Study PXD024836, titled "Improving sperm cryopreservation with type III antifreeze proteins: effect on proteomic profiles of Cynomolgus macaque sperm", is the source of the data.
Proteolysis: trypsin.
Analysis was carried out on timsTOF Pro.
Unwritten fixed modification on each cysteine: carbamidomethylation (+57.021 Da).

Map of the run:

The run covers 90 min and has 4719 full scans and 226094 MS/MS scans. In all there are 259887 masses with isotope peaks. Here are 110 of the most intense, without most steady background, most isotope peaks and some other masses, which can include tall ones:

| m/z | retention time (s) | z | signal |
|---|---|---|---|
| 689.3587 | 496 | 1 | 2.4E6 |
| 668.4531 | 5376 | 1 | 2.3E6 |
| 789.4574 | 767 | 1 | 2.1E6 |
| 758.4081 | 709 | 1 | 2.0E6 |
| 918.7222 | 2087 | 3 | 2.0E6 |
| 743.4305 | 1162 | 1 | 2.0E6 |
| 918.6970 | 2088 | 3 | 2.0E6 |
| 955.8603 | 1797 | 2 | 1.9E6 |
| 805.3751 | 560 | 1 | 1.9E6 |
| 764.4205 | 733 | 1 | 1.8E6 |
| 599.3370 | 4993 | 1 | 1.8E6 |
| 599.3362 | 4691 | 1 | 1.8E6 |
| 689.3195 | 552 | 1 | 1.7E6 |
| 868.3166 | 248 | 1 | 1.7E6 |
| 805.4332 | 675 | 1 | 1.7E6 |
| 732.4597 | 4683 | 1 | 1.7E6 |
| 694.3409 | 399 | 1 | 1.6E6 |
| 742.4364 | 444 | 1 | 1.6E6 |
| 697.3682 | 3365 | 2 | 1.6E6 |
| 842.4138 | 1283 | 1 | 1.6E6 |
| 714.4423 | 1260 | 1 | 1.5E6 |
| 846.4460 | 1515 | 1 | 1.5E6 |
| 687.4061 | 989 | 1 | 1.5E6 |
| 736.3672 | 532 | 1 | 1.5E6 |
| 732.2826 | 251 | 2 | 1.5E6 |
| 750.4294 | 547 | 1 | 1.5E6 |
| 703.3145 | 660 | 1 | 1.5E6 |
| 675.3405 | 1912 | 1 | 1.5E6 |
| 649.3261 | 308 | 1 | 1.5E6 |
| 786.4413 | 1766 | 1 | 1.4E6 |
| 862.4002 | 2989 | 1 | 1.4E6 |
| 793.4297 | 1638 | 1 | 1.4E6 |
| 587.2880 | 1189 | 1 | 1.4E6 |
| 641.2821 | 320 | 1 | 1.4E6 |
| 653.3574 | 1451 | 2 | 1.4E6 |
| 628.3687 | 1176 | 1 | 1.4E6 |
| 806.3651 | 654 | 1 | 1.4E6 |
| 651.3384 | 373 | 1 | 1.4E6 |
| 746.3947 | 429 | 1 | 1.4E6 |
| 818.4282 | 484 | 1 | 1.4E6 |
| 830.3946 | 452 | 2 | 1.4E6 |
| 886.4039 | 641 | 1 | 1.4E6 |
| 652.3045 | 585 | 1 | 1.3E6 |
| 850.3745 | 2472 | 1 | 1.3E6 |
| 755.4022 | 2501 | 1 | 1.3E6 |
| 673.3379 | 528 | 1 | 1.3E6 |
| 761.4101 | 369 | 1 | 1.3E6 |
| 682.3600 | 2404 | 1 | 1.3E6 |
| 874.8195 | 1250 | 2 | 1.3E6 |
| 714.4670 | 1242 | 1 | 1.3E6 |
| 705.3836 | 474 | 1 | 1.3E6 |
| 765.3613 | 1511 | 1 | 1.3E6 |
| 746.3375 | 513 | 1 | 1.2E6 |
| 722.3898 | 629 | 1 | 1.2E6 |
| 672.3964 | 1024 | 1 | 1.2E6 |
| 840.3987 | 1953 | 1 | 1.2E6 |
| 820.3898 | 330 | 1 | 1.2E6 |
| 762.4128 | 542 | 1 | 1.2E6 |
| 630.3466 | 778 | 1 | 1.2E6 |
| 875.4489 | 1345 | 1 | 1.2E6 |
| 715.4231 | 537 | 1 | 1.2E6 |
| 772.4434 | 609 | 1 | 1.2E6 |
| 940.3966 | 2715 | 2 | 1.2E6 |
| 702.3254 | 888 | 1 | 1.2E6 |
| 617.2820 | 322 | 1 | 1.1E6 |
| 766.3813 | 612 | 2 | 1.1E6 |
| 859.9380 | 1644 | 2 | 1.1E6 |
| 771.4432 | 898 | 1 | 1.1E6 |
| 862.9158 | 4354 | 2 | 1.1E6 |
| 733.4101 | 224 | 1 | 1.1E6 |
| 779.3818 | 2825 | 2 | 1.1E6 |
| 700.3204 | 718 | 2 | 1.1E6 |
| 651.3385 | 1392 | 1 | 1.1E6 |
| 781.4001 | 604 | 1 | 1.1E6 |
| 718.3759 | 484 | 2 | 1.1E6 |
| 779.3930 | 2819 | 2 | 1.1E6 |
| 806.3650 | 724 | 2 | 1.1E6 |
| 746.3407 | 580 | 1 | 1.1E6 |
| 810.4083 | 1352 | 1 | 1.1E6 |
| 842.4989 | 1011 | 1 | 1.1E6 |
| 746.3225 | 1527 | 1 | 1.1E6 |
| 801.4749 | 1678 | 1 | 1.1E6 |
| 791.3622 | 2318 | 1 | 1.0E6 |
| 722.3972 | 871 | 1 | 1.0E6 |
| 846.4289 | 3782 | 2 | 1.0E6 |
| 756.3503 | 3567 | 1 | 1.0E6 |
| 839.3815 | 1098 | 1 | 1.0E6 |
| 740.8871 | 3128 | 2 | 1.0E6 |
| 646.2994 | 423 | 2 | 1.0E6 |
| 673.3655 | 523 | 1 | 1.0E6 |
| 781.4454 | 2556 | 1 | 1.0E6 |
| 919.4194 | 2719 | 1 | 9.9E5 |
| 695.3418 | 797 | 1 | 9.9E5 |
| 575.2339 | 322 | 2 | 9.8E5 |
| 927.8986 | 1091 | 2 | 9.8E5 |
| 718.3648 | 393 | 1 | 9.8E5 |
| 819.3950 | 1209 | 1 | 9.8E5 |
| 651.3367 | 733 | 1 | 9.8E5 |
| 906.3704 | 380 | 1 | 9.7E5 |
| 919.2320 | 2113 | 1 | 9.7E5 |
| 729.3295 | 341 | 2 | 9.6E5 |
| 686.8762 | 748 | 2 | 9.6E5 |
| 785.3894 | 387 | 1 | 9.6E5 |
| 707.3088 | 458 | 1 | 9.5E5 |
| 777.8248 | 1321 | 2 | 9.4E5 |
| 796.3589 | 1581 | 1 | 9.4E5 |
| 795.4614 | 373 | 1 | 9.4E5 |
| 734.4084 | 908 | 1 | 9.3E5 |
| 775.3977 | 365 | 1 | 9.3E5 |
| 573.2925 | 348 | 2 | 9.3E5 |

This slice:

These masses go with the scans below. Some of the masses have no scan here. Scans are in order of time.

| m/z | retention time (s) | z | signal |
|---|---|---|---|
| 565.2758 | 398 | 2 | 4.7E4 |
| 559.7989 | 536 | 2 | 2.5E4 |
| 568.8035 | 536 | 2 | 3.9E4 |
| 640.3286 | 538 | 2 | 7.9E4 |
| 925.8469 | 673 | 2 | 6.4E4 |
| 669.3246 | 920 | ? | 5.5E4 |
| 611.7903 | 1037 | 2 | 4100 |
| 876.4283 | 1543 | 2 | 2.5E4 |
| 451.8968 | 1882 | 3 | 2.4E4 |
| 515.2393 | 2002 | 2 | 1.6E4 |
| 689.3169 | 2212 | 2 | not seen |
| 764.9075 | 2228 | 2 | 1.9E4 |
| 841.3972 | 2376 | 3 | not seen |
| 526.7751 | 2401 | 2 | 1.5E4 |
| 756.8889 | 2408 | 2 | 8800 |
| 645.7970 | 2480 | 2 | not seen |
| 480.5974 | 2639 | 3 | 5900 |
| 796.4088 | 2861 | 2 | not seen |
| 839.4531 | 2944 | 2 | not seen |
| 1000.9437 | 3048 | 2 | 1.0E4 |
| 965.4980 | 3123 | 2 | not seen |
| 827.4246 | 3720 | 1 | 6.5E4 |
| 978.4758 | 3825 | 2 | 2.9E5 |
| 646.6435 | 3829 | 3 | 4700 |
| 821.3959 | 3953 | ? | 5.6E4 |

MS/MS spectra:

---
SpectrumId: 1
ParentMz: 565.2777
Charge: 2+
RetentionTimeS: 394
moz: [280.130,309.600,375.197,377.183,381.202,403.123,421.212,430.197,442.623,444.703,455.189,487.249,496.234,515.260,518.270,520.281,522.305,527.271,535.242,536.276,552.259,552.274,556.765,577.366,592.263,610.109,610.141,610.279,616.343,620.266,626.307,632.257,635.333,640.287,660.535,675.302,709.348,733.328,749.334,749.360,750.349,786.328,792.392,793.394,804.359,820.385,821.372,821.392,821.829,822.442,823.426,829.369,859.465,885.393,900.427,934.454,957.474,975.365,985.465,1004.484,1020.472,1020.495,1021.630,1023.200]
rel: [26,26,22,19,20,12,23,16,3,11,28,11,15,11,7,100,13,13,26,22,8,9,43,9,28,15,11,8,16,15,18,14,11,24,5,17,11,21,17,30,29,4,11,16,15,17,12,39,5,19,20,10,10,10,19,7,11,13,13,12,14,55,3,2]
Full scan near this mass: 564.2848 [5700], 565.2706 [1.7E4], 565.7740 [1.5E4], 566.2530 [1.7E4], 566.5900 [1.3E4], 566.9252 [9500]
First choice: HST[-18.0106]LVNDAYK
Match probability: 0.50
Next best: HS[-18.0106]TLVNDAYK, probability 0.40
Peak labels, assuming the first: b5 at 520.281, prec-NH3 2+ at 556.765, b7 at 749.360, y5-H2O at 592.263, b4 at 421.212, y3 at 381.202, y7 at 822.442, b8 at 820.385, y4 at 496.234, y6 at 709.348, a8 at 792.392, y5 at 610.279

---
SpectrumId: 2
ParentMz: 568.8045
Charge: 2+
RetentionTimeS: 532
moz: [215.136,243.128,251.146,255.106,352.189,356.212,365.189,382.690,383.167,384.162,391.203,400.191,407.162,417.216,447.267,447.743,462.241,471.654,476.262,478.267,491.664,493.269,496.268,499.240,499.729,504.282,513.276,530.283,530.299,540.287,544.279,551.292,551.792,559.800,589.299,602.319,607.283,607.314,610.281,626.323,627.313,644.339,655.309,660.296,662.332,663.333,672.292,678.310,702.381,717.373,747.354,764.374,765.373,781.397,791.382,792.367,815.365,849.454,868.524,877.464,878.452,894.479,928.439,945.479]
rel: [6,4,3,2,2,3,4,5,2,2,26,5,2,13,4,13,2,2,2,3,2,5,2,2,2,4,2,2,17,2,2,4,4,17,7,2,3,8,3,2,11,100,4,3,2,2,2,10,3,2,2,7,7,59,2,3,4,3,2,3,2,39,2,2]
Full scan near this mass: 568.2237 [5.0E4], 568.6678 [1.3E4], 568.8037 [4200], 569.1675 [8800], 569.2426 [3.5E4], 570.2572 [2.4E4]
First choice: EILHNLQNR
Match probability: 0.99
Next best: none in contention
Peak labels: y5 at 644.339, y6 at 781.397, y7 at 894.479, y6 2+ at 391.203, y4 at 530.299, prec-H2O 2+ at 559.800, y3 at 417.216, y7 2+ at 447.743, y5-NH3 at 627.313, b5 at 607.314, y6-NH3 at 764.374, b5-H2O at 589.299, a2 at 215.136, b4 at 493.269, y6-NH3 2+ at 382.690, y3-NH3 at 400.191, internal LHN at 365.189, y8 2+ at 504.282, b2 at 243.128, b6-H2O at 702.381, internal LH at 251.146, y7-NH3 at 877.464, b3 at 356.212, y4-NH3 at 513.276, b8-NH3 at 945.479, b6-NH3 2+ at 352.189

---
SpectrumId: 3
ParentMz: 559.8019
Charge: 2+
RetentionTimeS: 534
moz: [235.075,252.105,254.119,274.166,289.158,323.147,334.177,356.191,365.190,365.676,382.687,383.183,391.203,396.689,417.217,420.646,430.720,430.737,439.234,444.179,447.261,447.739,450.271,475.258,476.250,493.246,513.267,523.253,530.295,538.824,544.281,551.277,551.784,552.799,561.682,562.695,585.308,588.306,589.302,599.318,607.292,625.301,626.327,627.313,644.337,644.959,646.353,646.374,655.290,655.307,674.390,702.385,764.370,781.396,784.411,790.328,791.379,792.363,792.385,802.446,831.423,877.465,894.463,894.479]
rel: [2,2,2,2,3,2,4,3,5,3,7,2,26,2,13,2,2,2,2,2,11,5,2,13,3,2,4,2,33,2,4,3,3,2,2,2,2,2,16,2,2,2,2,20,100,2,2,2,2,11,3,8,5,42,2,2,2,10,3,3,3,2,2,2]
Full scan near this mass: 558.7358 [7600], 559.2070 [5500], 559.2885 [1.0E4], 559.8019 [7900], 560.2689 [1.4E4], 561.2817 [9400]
Relative to scan 2, the neutral mass is about 18.01 Da lighter. Shared peaks include scan 2's y3, y4, y5, y6, y6 2+, y7 and y7 2+. Moved by the same mass: that scan's b4 to 475.258, b5 to 589.302.
First choice: [-18.0106]-EILHNLQNR
Match probability: 0.75
Next best: anything else, probability 0.25
Peak labels: y5 at 644.337, y6 at 781.396, y4 at 530.295, y6 2+ at 391.203, y5-NH3 at 627.313, b5 at 589.302, b4 at 475.258, y3 at 417.217, b6 at 702.385, y6-NH3 2+ at 382.687, y6-NH3 at 764.370, y7 2+ at 447.739, internal LHN at 365.190, y4-NH3 at 513.267, y2 at 289.158, internal NLQ at 356.191, a6 at 674.390, internal HN at 252.105, y7 at 894.479, y7-NH3 2+ at 439.234, internal HNLQ at 493.246

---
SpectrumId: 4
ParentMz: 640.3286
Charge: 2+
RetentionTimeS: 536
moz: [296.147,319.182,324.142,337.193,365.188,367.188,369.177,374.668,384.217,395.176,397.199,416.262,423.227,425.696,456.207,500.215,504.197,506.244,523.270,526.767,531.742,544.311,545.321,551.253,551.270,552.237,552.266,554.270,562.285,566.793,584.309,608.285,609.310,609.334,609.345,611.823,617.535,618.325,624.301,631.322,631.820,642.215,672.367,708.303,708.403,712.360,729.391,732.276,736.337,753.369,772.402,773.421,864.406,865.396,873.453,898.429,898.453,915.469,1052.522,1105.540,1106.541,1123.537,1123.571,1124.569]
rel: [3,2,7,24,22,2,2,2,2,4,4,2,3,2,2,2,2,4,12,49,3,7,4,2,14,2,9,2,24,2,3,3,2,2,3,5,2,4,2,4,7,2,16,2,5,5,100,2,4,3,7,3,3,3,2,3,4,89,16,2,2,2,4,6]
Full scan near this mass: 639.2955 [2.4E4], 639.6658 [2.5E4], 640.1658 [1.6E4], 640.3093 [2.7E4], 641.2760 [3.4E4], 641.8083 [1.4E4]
First choice: GVAHWGQQQIR
Match probability: 0.99
Next best: none in contention
Peak labels: y6 at 729.391, y7 at 915.469, y8 2+ at 526.767, a4 at 337.193, y9 2+ at 562.285, b4 at 365.188, y8 at 1052.522, y5 at 672.367, b5 at 551.270, a5 at 523.270, internal HW at 324.142, y4 at 544.311, prec-NH3 2+ at 631.820, y10 2+ at 611.823, y6-NH3 at 712.360, prec-H2O 2+ at 631.322, b7 at 736.337, internal AHW at 395.176, y7-NH3 at 898.453, y9 at 1123.571, b8 at 864.406, internal HW-CO at 296.147, b6 at 608.285, y9-NH3 at 1106.541, b10 at 1105.540, y3 at 416.262

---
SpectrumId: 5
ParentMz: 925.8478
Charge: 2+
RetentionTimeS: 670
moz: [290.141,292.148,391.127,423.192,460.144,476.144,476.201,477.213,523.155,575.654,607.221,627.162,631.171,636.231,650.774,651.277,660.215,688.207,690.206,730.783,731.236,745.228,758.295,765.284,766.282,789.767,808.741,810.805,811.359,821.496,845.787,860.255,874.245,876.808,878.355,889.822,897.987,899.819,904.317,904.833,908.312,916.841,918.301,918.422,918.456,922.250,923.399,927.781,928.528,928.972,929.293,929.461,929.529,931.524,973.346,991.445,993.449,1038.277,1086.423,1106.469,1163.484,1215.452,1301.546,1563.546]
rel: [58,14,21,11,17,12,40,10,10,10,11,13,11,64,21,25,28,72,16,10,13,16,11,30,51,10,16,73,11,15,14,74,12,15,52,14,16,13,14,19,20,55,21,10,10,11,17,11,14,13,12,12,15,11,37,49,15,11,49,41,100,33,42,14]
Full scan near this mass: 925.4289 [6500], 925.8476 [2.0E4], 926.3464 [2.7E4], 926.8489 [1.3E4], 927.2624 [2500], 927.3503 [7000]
First choice: TECCHGDLLECADDR
Match probability: 0.99
Next best: none in contention
Peak labels: y10 at 1163.484, b7 at 860.255, y13 2+ at 810.805, b5 at 688.207, y5 at 636.231, y2 at 290.141, prec-H2O 2+ at 916.841, y7 at 878.355, y8 at 991.445, b9 at 1086.423, y9 at 1106.469, y4 at 476.201, b8 at 973.346, b10 at 1215.452, y6 at 765.284, a5 at 660.215, y11 2+ iso1 at 651.277, b3 at 391.127, y11 2+ at 650.774, b6 at 745.228, internal HGDL at 423.192, y12 2+ at 730.783

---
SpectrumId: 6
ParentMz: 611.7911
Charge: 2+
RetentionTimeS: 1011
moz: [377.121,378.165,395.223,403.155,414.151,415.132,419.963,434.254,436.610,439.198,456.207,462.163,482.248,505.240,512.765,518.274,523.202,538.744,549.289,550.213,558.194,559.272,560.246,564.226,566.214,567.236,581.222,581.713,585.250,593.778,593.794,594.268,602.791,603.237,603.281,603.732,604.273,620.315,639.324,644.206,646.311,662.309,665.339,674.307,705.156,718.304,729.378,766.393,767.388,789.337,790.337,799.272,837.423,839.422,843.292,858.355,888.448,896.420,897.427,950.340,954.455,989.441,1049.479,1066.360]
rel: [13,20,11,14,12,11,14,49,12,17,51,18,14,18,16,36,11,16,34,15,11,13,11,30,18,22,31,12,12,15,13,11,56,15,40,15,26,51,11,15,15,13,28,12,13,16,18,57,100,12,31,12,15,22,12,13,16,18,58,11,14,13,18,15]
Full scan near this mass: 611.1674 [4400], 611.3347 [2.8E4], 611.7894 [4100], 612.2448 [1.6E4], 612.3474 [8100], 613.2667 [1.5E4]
First choice: [-18.0106]-ESKEFADSISK
Match probability: 0.65
Next best: anything else, probability 0.35
Peak labels: y7 at 767.388, prec-H2O 2+ at 602.791, y6 at 620.315, b4 at 456.207, y4 at 434.254, b5 at 603.281, y5 at 549.289, y8 at 896.420, y9 2+ at 512.765, b10 2+ at 538.744, a6 at 646.311, b9 at 989.441, b8-H2O at 858.355, b6 at 674.307, b7 at 789.337

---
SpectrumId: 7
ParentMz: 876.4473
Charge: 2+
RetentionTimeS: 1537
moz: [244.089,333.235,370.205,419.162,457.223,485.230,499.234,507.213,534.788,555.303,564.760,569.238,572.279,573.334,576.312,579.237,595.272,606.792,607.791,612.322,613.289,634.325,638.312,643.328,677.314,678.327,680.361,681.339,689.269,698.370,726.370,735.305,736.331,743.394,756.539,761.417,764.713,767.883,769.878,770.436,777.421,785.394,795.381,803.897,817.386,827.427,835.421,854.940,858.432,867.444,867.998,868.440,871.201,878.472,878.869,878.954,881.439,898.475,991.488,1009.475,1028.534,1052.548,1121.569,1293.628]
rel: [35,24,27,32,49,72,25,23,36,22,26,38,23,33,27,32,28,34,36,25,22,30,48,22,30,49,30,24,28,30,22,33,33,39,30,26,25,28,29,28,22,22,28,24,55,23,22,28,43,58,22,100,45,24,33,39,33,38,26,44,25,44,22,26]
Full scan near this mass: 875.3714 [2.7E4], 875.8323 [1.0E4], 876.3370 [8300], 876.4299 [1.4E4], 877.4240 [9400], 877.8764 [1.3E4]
First choice: ENLQQLQHSTNQLAK
Match probability: 0.99
Next best: none in contention
Peak labels: b4 at 485.230, prec-H2O 2+ at 867.444, b11-H2O 2+ at 638.312, y7-H2O at 743.394, y8 at 898.475, b2 at 244.089, y5 at 573.334, y8-NH3 at 881.439, y12 2+ at 698.370, b13 2+ at 767.883, b5-H2O at 595.272, internal LQQ at 370.205, b8 at 991.488, y7 at 761.417, b11 at 1293.628, b5 at 613.289, b6 at 726.370

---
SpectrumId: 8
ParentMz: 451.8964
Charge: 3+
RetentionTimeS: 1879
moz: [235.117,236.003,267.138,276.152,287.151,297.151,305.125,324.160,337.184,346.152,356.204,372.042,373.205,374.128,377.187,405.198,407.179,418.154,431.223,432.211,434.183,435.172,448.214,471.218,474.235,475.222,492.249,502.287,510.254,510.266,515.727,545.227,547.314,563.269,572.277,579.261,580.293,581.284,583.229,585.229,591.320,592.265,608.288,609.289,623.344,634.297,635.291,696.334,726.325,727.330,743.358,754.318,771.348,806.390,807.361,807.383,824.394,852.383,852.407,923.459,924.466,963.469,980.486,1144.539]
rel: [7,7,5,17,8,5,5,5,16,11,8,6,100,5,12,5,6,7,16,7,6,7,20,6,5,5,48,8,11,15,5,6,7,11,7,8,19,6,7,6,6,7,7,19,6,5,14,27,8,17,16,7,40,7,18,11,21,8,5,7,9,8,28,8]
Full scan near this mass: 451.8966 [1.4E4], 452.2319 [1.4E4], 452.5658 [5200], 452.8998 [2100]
First choice: PIYGVQWHPEK
Match probability: 0.99
Next best: none in contention
Peak labels: y3 at 373.205, y4-H2O at 492.249, y8 at 980.486, y5 at 696.334, y6 at 824.394, internal YGVQ at 448.214, y2 at 276.152, b4 at 431.223, y4 at 510.266, y9-H2O 2+ at 563.269, y6-NH3 at 807.383, b8-H2O at 963.469, internal HP at 235.117, y7 at 923.459, y6-H2O at 806.390, y9 2+ at 572.277

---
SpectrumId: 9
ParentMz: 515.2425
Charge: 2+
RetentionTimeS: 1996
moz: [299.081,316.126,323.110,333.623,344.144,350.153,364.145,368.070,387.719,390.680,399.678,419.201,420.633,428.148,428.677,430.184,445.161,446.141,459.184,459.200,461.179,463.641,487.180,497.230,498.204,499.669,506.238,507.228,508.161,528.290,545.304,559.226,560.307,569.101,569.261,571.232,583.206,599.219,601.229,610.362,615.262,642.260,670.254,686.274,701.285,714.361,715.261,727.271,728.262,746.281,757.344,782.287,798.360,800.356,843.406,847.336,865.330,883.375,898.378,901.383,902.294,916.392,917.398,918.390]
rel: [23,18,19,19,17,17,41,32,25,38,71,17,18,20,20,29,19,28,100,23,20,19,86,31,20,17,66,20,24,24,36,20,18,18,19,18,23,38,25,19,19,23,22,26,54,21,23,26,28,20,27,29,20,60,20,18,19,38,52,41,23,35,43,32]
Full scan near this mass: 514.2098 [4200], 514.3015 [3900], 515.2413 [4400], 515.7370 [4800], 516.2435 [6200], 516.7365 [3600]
First choice: WEWFHPK
Match probability: 0.45
Next best: KTYMQACK, probability 0.05; anything else, probability 0.50
Peak labels, assuming the first: prec-H2O 2+ at 506.238, b6 at 883.375, y4 at 528.290, y5 at 714.361, y6 at 843.406, b2 at 316.126

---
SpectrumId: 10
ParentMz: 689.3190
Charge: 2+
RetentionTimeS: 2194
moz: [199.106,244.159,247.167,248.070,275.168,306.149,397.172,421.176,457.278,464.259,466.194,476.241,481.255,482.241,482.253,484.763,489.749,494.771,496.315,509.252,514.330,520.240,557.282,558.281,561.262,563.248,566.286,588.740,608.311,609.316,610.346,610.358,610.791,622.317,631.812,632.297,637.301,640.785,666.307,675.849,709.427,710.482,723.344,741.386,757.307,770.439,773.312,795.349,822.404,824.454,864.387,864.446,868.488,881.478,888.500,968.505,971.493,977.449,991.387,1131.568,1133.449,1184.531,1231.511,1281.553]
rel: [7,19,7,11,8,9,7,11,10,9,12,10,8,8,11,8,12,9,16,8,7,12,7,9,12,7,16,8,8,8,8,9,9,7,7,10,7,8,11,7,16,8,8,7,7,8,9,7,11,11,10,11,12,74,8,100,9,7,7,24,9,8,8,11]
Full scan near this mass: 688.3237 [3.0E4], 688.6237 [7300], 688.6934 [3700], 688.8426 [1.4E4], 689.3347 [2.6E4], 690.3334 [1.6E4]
First choice: DMYSGDVNHLVK
Match probability: 0.99
Next best: none in contention
Peak labels: y9 at 968.505, y8 at 881.478, y10 at 1131.568, y4 at 496.315, y10 2+ at 566.286, y6 at 709.427, y7 at 824.454, y8-NH3 at 864.446, y9-NH3 2+ at 476.241, internal VNHL at 464.259, y5 at 610.358, y9 2+ at 484.763, b11 at 1231.511, y10-H2O 2+ at 557.282, y11 2+ at 631.812

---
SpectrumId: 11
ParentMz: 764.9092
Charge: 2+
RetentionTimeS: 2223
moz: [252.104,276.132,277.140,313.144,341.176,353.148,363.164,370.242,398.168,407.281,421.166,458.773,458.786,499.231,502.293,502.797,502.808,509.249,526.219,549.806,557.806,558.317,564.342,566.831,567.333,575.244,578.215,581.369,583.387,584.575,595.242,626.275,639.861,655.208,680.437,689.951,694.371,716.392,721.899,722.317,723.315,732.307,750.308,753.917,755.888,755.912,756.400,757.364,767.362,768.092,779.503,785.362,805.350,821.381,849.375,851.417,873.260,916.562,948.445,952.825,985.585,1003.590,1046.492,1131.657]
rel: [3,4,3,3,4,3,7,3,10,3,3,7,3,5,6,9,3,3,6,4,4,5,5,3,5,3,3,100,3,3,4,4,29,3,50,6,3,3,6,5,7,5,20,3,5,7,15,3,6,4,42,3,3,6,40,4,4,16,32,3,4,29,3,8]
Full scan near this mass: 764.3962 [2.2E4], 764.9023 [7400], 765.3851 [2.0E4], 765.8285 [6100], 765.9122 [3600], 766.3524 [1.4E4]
First choice: SYFQSHVVPPVLR
Match probability: 0.99
Next best: none in contention
Peak labels: y5 at 581.369, y6 at 680.437, y7 at 779.503, b7 at 849.375, b8 at 948.445, y11 2+ at 639.861, y9 at 1003.590, b6 at 750.308, y8 at 916.562, prec-NH3 2+ at 756.400, b3 at 398.168, y10 at 1131.657, internal FQS at 363.164, prec-H2O 2+ at 755.912, b4 at 526.219, a7 at 821.381, y9 2+ at 502.293, a6 at 722.317, b6-H2O at 732.307, y5-NH3 at 564.342, b5-H2O at 595.242, y9-H2O at 985.585, internal FQ at 276.132, y8 2+ at 458.786, y3-NH3 at 370.242

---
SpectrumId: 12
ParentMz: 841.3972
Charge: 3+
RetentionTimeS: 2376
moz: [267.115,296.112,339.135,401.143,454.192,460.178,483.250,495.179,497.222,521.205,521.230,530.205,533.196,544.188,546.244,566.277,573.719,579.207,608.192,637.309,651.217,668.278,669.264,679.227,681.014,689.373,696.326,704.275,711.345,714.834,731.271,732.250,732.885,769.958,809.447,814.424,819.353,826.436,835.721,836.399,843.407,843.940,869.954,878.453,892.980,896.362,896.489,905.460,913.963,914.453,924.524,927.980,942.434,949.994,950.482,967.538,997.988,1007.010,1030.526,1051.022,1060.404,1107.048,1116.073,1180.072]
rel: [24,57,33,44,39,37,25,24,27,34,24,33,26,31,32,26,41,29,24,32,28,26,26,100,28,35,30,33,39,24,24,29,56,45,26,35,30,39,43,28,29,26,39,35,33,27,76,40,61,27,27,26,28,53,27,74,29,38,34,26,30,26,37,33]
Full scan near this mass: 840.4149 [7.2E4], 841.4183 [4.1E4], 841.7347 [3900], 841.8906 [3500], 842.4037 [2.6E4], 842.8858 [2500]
First choice: unknown

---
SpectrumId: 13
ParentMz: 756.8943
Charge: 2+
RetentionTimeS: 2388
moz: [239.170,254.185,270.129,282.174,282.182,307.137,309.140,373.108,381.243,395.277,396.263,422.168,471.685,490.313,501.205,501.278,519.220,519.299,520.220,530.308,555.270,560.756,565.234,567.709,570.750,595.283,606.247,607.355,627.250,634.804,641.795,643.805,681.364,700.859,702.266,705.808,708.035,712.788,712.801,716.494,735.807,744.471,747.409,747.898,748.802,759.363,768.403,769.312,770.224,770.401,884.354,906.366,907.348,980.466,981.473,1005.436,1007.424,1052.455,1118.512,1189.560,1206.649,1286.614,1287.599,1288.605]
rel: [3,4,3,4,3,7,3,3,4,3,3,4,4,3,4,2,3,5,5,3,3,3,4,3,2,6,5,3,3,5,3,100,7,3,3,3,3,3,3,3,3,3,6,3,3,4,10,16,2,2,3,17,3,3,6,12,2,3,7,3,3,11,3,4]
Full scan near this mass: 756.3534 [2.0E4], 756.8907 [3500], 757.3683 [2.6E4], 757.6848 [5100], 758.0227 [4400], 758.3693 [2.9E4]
First choice: IIPAIVHYSPDCK
Match probability: 0.99
Next best: none in contention
Peak labels: y11 2+ at 643.805, y7 at 906.366, y6 at 769.312, y8 at 1005.436, y11 at 1286.614, y9 at 1118.512, internal PAIVHY at 681.364, y2 at 307.137, y10 2+ at 595.283, y11-H2O 2+ at 634.804, y5 at 606.247, y4-H2O at 501.205, y3 at 422.168, y4 at 519.220, y10 at 1189.560, b7 at 744.471, b11 at 1206.649, prec-H2O 2+ at 747.898

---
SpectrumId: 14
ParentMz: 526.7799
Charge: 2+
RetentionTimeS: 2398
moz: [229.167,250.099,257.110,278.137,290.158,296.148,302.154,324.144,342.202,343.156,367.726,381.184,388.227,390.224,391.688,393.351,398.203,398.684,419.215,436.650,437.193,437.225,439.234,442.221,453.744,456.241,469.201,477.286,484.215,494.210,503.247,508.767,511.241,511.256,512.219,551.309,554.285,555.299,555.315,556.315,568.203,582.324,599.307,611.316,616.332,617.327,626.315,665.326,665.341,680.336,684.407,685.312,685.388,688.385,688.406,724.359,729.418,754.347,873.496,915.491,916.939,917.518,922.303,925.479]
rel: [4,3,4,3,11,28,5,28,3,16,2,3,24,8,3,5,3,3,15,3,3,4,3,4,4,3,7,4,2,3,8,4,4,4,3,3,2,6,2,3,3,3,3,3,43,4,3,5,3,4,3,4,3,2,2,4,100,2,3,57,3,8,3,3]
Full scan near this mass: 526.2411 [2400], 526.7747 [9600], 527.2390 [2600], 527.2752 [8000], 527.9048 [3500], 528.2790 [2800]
First choice: HWLLDNVR
Match probability: 0.99
Next best: none in contention
Peak labels: y6 at 729.418, y7 at 915.491, y5 at 616.332, a2 at 296.148, b2 at 324.144, y3 at 388.227, internal LDN at 343.156, b3-H2O at 419.215, y4 at 503.247, b3 at 437.225, y5-NH3 at 599.307, internal LLDN at 456.241, b5 at 665.341, b6-H2O 2+ at 381.184

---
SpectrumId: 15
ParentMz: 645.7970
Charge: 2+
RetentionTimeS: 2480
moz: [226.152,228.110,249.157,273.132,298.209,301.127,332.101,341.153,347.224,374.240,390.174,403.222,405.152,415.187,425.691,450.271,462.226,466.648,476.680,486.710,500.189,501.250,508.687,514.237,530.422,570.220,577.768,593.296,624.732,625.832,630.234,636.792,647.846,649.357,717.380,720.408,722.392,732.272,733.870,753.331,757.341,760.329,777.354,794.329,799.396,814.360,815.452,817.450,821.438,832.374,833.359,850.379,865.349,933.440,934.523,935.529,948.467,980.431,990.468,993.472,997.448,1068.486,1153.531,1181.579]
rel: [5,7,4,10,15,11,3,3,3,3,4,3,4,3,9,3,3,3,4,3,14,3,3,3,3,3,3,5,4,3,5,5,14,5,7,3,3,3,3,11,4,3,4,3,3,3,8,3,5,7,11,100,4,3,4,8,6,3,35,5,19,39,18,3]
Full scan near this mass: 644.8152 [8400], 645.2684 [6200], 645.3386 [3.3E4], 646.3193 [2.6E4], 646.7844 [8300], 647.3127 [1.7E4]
First choice: HYGGVQNLCSR
Match probability: 0.75
Next best: anything else, probability 0.25
Peak labels: y9 at 990.468, y10 at 1153.531, b2 at 301.127, a2 at 273.132, prec-H2O 2+ at 636.792, y6 at 777.354, y3-NH3 at 405.152, y8 at 933.440, b5 at 514.237, y6-NH3 at 760.329

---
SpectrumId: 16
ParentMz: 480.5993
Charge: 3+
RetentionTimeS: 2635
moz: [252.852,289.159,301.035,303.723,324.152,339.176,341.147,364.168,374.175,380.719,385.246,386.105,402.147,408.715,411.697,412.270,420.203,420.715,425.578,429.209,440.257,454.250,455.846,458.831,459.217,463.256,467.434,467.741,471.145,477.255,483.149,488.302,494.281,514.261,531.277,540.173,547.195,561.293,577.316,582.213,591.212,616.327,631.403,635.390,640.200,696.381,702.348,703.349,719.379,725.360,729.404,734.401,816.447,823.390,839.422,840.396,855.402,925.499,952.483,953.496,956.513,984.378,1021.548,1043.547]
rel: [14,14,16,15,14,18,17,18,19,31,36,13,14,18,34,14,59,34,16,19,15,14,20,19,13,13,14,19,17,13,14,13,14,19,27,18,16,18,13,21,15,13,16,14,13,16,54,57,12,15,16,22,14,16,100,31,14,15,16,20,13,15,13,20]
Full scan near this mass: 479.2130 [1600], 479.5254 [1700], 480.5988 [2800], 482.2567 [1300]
First choice: HSRPVFDLLDLK
Match probability: 0.90
Next best: none in contention
Peak labels: b7 at 839.422, b7 2+ at 420.203, b7-NH3 2+ at 411.697, b8-H2O 2+ at 467.741, b3-NH3 at 364.168, b8 at 952.483, internal SRPV at 440.257, b5 2+ at 289.159, internal PVFD at 459.217, y4 at 488.302, b5 at 577.316

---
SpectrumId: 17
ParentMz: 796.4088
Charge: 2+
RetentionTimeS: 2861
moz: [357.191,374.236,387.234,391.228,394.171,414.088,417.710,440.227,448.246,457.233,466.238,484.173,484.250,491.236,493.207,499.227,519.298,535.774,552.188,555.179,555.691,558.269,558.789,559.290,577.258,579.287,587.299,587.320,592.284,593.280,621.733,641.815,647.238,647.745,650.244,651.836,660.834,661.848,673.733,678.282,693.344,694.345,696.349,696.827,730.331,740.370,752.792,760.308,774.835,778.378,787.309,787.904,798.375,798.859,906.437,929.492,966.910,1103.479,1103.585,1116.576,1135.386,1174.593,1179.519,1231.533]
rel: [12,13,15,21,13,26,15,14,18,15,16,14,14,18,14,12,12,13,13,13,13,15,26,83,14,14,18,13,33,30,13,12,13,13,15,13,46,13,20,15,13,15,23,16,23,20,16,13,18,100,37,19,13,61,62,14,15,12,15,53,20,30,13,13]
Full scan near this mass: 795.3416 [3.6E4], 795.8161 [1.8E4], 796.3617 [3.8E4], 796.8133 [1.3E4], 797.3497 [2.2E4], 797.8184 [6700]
First choice: LSAFGPIQSVTVCGR
Match probability: 0.99
Next best: none in contention
Peak labels: y7 at 778.378, y8 at 906.437, y10 at 1116.576, y12 2+ at 660.834, y5 at 592.284, y10 2+ at 558.789, y13 2+ at 696.349, prec-NH3 2+ at 787.904, y11 2+ at 587.299, y4 at 491.236, y12-H2O 2+ at 651.836

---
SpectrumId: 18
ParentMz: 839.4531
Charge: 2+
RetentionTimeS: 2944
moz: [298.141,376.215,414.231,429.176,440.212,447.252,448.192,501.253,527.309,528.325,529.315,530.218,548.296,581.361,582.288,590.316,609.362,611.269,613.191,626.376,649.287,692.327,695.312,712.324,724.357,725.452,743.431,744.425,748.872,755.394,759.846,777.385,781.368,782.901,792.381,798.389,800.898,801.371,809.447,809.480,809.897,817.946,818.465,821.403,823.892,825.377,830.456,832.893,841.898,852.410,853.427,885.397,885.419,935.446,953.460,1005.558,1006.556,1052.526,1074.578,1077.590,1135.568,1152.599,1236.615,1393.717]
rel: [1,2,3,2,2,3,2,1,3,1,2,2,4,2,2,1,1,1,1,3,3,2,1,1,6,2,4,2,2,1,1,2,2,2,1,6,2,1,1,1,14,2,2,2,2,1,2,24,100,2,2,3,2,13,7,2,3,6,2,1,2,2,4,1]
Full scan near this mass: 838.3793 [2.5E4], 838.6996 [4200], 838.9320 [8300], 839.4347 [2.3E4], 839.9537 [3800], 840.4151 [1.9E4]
First choice: IK[+43.0058]ELVVTQLGYDTR
Match probability: 0.85
Next best: [+43.0058]-IKELVVTQLGYDTR, probability 0.05
Peak labels, assuming the first: y8-H2O at 935.446, y8 at 953.460, y6 at 724.357, y9 at 1052.526, b3 at 414.231, b5 at 626.376, b4 at 527.309, b6 at 725.452, prec-H2O 2+ at 830.456, y13 2+ at 782.901, y7 at 852.410, b7-NH3 at 809.480, y12 at 1393.717, y5 at 611.269, b5-NH3 at 609.362

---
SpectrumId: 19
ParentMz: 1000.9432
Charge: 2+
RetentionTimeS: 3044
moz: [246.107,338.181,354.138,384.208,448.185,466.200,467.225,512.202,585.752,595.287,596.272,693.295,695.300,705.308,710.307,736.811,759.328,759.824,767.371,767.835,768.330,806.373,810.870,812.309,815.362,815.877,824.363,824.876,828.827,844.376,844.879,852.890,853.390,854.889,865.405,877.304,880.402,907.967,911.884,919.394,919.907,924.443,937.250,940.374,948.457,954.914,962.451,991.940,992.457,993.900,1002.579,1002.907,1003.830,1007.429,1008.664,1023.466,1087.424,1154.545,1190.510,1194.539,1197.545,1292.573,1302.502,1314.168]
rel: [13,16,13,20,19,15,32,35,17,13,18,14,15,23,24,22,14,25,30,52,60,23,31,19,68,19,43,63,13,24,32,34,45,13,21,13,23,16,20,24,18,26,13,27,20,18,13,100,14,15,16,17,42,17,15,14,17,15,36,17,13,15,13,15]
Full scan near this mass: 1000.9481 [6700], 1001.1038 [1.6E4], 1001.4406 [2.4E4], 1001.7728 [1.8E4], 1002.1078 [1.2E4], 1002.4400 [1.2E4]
First choice: EGSTHNWQHITDQIGMF
Match probability: 0.99
Next best: none in contention
Peak labels: prec-H2O 2+ at 991.940, b14-H2O 2+ at 815.362, b13 2+ iso1 at 768.330, b13 2+ at 767.835, b15 2+ iso1 at 853.390, b14 2+ at 824.363, b10 at 1190.510, b5 at 512.202, b15 2+ at 852.890, b15-NH3 2+ iso1 at 844.879, y4 at 467.225, b8 at 940.374, y8 at 924.443, b13-NH3 2+ iso1 at 759.824, y6 at 710.307, b15-NH3 2+ at 844.376, y12-NH3 2+ at 736.811, b7 at 812.309, b12-NH3 2+ at 695.300, y6-NH3 at 693.295, b13-NH3 2+ at 759.328, y3 at 354.138, a3 at 246.107, y5 at 595.287

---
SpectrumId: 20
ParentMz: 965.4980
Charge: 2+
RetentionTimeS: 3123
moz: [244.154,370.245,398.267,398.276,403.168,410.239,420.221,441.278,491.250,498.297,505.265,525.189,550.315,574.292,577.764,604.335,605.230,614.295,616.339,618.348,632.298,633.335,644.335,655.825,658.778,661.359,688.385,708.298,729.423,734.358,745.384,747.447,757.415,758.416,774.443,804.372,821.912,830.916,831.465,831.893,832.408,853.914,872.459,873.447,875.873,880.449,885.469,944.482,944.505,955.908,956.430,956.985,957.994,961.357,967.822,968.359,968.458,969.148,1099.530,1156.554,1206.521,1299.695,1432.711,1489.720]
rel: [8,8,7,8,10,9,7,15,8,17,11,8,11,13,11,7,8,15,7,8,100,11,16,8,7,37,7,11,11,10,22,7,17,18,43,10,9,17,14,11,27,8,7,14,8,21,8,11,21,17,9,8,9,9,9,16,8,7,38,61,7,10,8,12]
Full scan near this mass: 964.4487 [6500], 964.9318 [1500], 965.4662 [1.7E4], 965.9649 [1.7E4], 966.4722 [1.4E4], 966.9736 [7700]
First choice: unidentified

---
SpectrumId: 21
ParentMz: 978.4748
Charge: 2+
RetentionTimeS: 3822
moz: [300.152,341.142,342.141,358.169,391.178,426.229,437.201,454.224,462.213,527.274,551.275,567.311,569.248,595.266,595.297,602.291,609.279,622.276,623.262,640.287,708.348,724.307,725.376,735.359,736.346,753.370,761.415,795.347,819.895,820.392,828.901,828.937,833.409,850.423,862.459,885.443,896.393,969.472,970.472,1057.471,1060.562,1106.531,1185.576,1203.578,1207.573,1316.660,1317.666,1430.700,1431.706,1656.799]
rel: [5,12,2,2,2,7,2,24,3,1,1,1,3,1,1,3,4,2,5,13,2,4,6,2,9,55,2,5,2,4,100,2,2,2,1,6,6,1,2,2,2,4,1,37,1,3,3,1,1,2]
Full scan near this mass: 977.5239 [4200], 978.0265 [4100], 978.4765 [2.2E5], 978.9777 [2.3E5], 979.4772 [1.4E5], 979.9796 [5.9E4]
First choice: DAIPENLPPLTADFAEDK
Match probability: 0.99
Next best: none in contention
Peak labels: y15 2+ at 828.901, b7 at 753.370, y11 at 1203.578, internal IPEN at 454.224, b6 at 640.287, internal PEN at 341.142, b7-NH3 at 736.346, y16 2+ at 885.443, a7 at 725.376, y8 at 896.393, b6-NH3 at 623.262, b3 at 300.152, y7 at 795.347, y10 at 1106.531, y15-NH3 2+ at 820.392, y5 at 609.279, y6 at 724.307, y11 2+ at 602.291, y12 iso1 at 1317.666, y12 at 1316.660, y4 at 462.213, y15 at 1656.799, b7-H2O at 735.359, b6-H2O at 622.276, y3 at 391.178, b10 at 1060.562, y15-H2O 2+ at 819.895, b8 at 850.423, prec-H2O 2+ at 969.472, internal PENLP at 551.275, y13 iso1 at 1431.706, y13 at 1430.700, y11-H2O at 1185.576

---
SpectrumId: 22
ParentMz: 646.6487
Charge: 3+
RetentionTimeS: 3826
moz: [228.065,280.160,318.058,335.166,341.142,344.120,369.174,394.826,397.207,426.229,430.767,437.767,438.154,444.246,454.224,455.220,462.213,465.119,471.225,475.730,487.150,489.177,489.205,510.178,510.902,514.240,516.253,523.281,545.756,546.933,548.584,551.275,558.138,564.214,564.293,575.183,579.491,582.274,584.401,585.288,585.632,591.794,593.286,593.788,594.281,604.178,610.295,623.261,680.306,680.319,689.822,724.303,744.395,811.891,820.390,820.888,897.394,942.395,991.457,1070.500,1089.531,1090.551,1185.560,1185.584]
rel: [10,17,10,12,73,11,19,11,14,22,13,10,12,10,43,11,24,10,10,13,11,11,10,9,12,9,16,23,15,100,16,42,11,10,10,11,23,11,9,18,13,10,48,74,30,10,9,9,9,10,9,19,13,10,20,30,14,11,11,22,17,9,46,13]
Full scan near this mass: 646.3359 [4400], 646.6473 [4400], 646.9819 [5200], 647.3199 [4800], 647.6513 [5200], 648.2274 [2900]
First choice: DAIPENLPPLT[-18.0106]ADFAEDK
Match probability: 0.35
Next best: anything else, probability 0.65
Peak labels: y15 3+ at 546.933, y11 2+ at 593.286, y4 at 462.213, y10-H2O at 1070.500, y6 at 724.303, b4 at 397.207, y11 at 1185.584, y9 at 991.457, b6-NH3 at 623.261

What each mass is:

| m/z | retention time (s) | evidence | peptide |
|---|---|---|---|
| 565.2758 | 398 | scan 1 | HST[-18.0106]LVNDAYK (site uncertain) |
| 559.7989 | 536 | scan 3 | [-18.0106]-EILHNLQNR (uncertain) |
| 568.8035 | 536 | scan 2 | EILHNLQNR |
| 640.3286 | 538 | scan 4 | GVAHWGQQQIR |
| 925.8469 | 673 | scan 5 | TECCHGDLLECADDR |
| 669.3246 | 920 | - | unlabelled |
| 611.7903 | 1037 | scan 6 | [-18.0106]-ESKEFADSISK (uncertain) |
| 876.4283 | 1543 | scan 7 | ENLQQLQHSTNQLAK |
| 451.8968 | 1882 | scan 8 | PIYGVQWHPEK |
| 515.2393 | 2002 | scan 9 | WEWFHPK (only a guess) |
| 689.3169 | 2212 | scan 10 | DMYSGDVNHLVK |
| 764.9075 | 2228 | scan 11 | SYFQSHVVPPVLR |
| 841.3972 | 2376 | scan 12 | unlabelled |
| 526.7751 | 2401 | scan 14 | HWLLDNVR |
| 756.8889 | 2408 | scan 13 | IIPAIVHYSPDCK |
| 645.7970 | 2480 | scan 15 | HYGGVQNLCSR (uncertain) |
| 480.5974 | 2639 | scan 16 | HSRPVFDLLDLK |
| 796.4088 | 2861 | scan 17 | LSAFGPIQSVTVCGR |
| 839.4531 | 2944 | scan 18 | IK[+43.0058]ELVVTQLGYDTR (site uncertain) |
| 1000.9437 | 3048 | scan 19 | EGSTHNWQHITDQIGMF |
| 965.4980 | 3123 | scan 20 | unlabelled |
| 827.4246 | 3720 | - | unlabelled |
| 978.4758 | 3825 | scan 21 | DAIPENLPPLTADFAEDK |
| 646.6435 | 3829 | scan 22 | DAIPENLPPLT[-18.0106]ADFAEDK (only a guess) |
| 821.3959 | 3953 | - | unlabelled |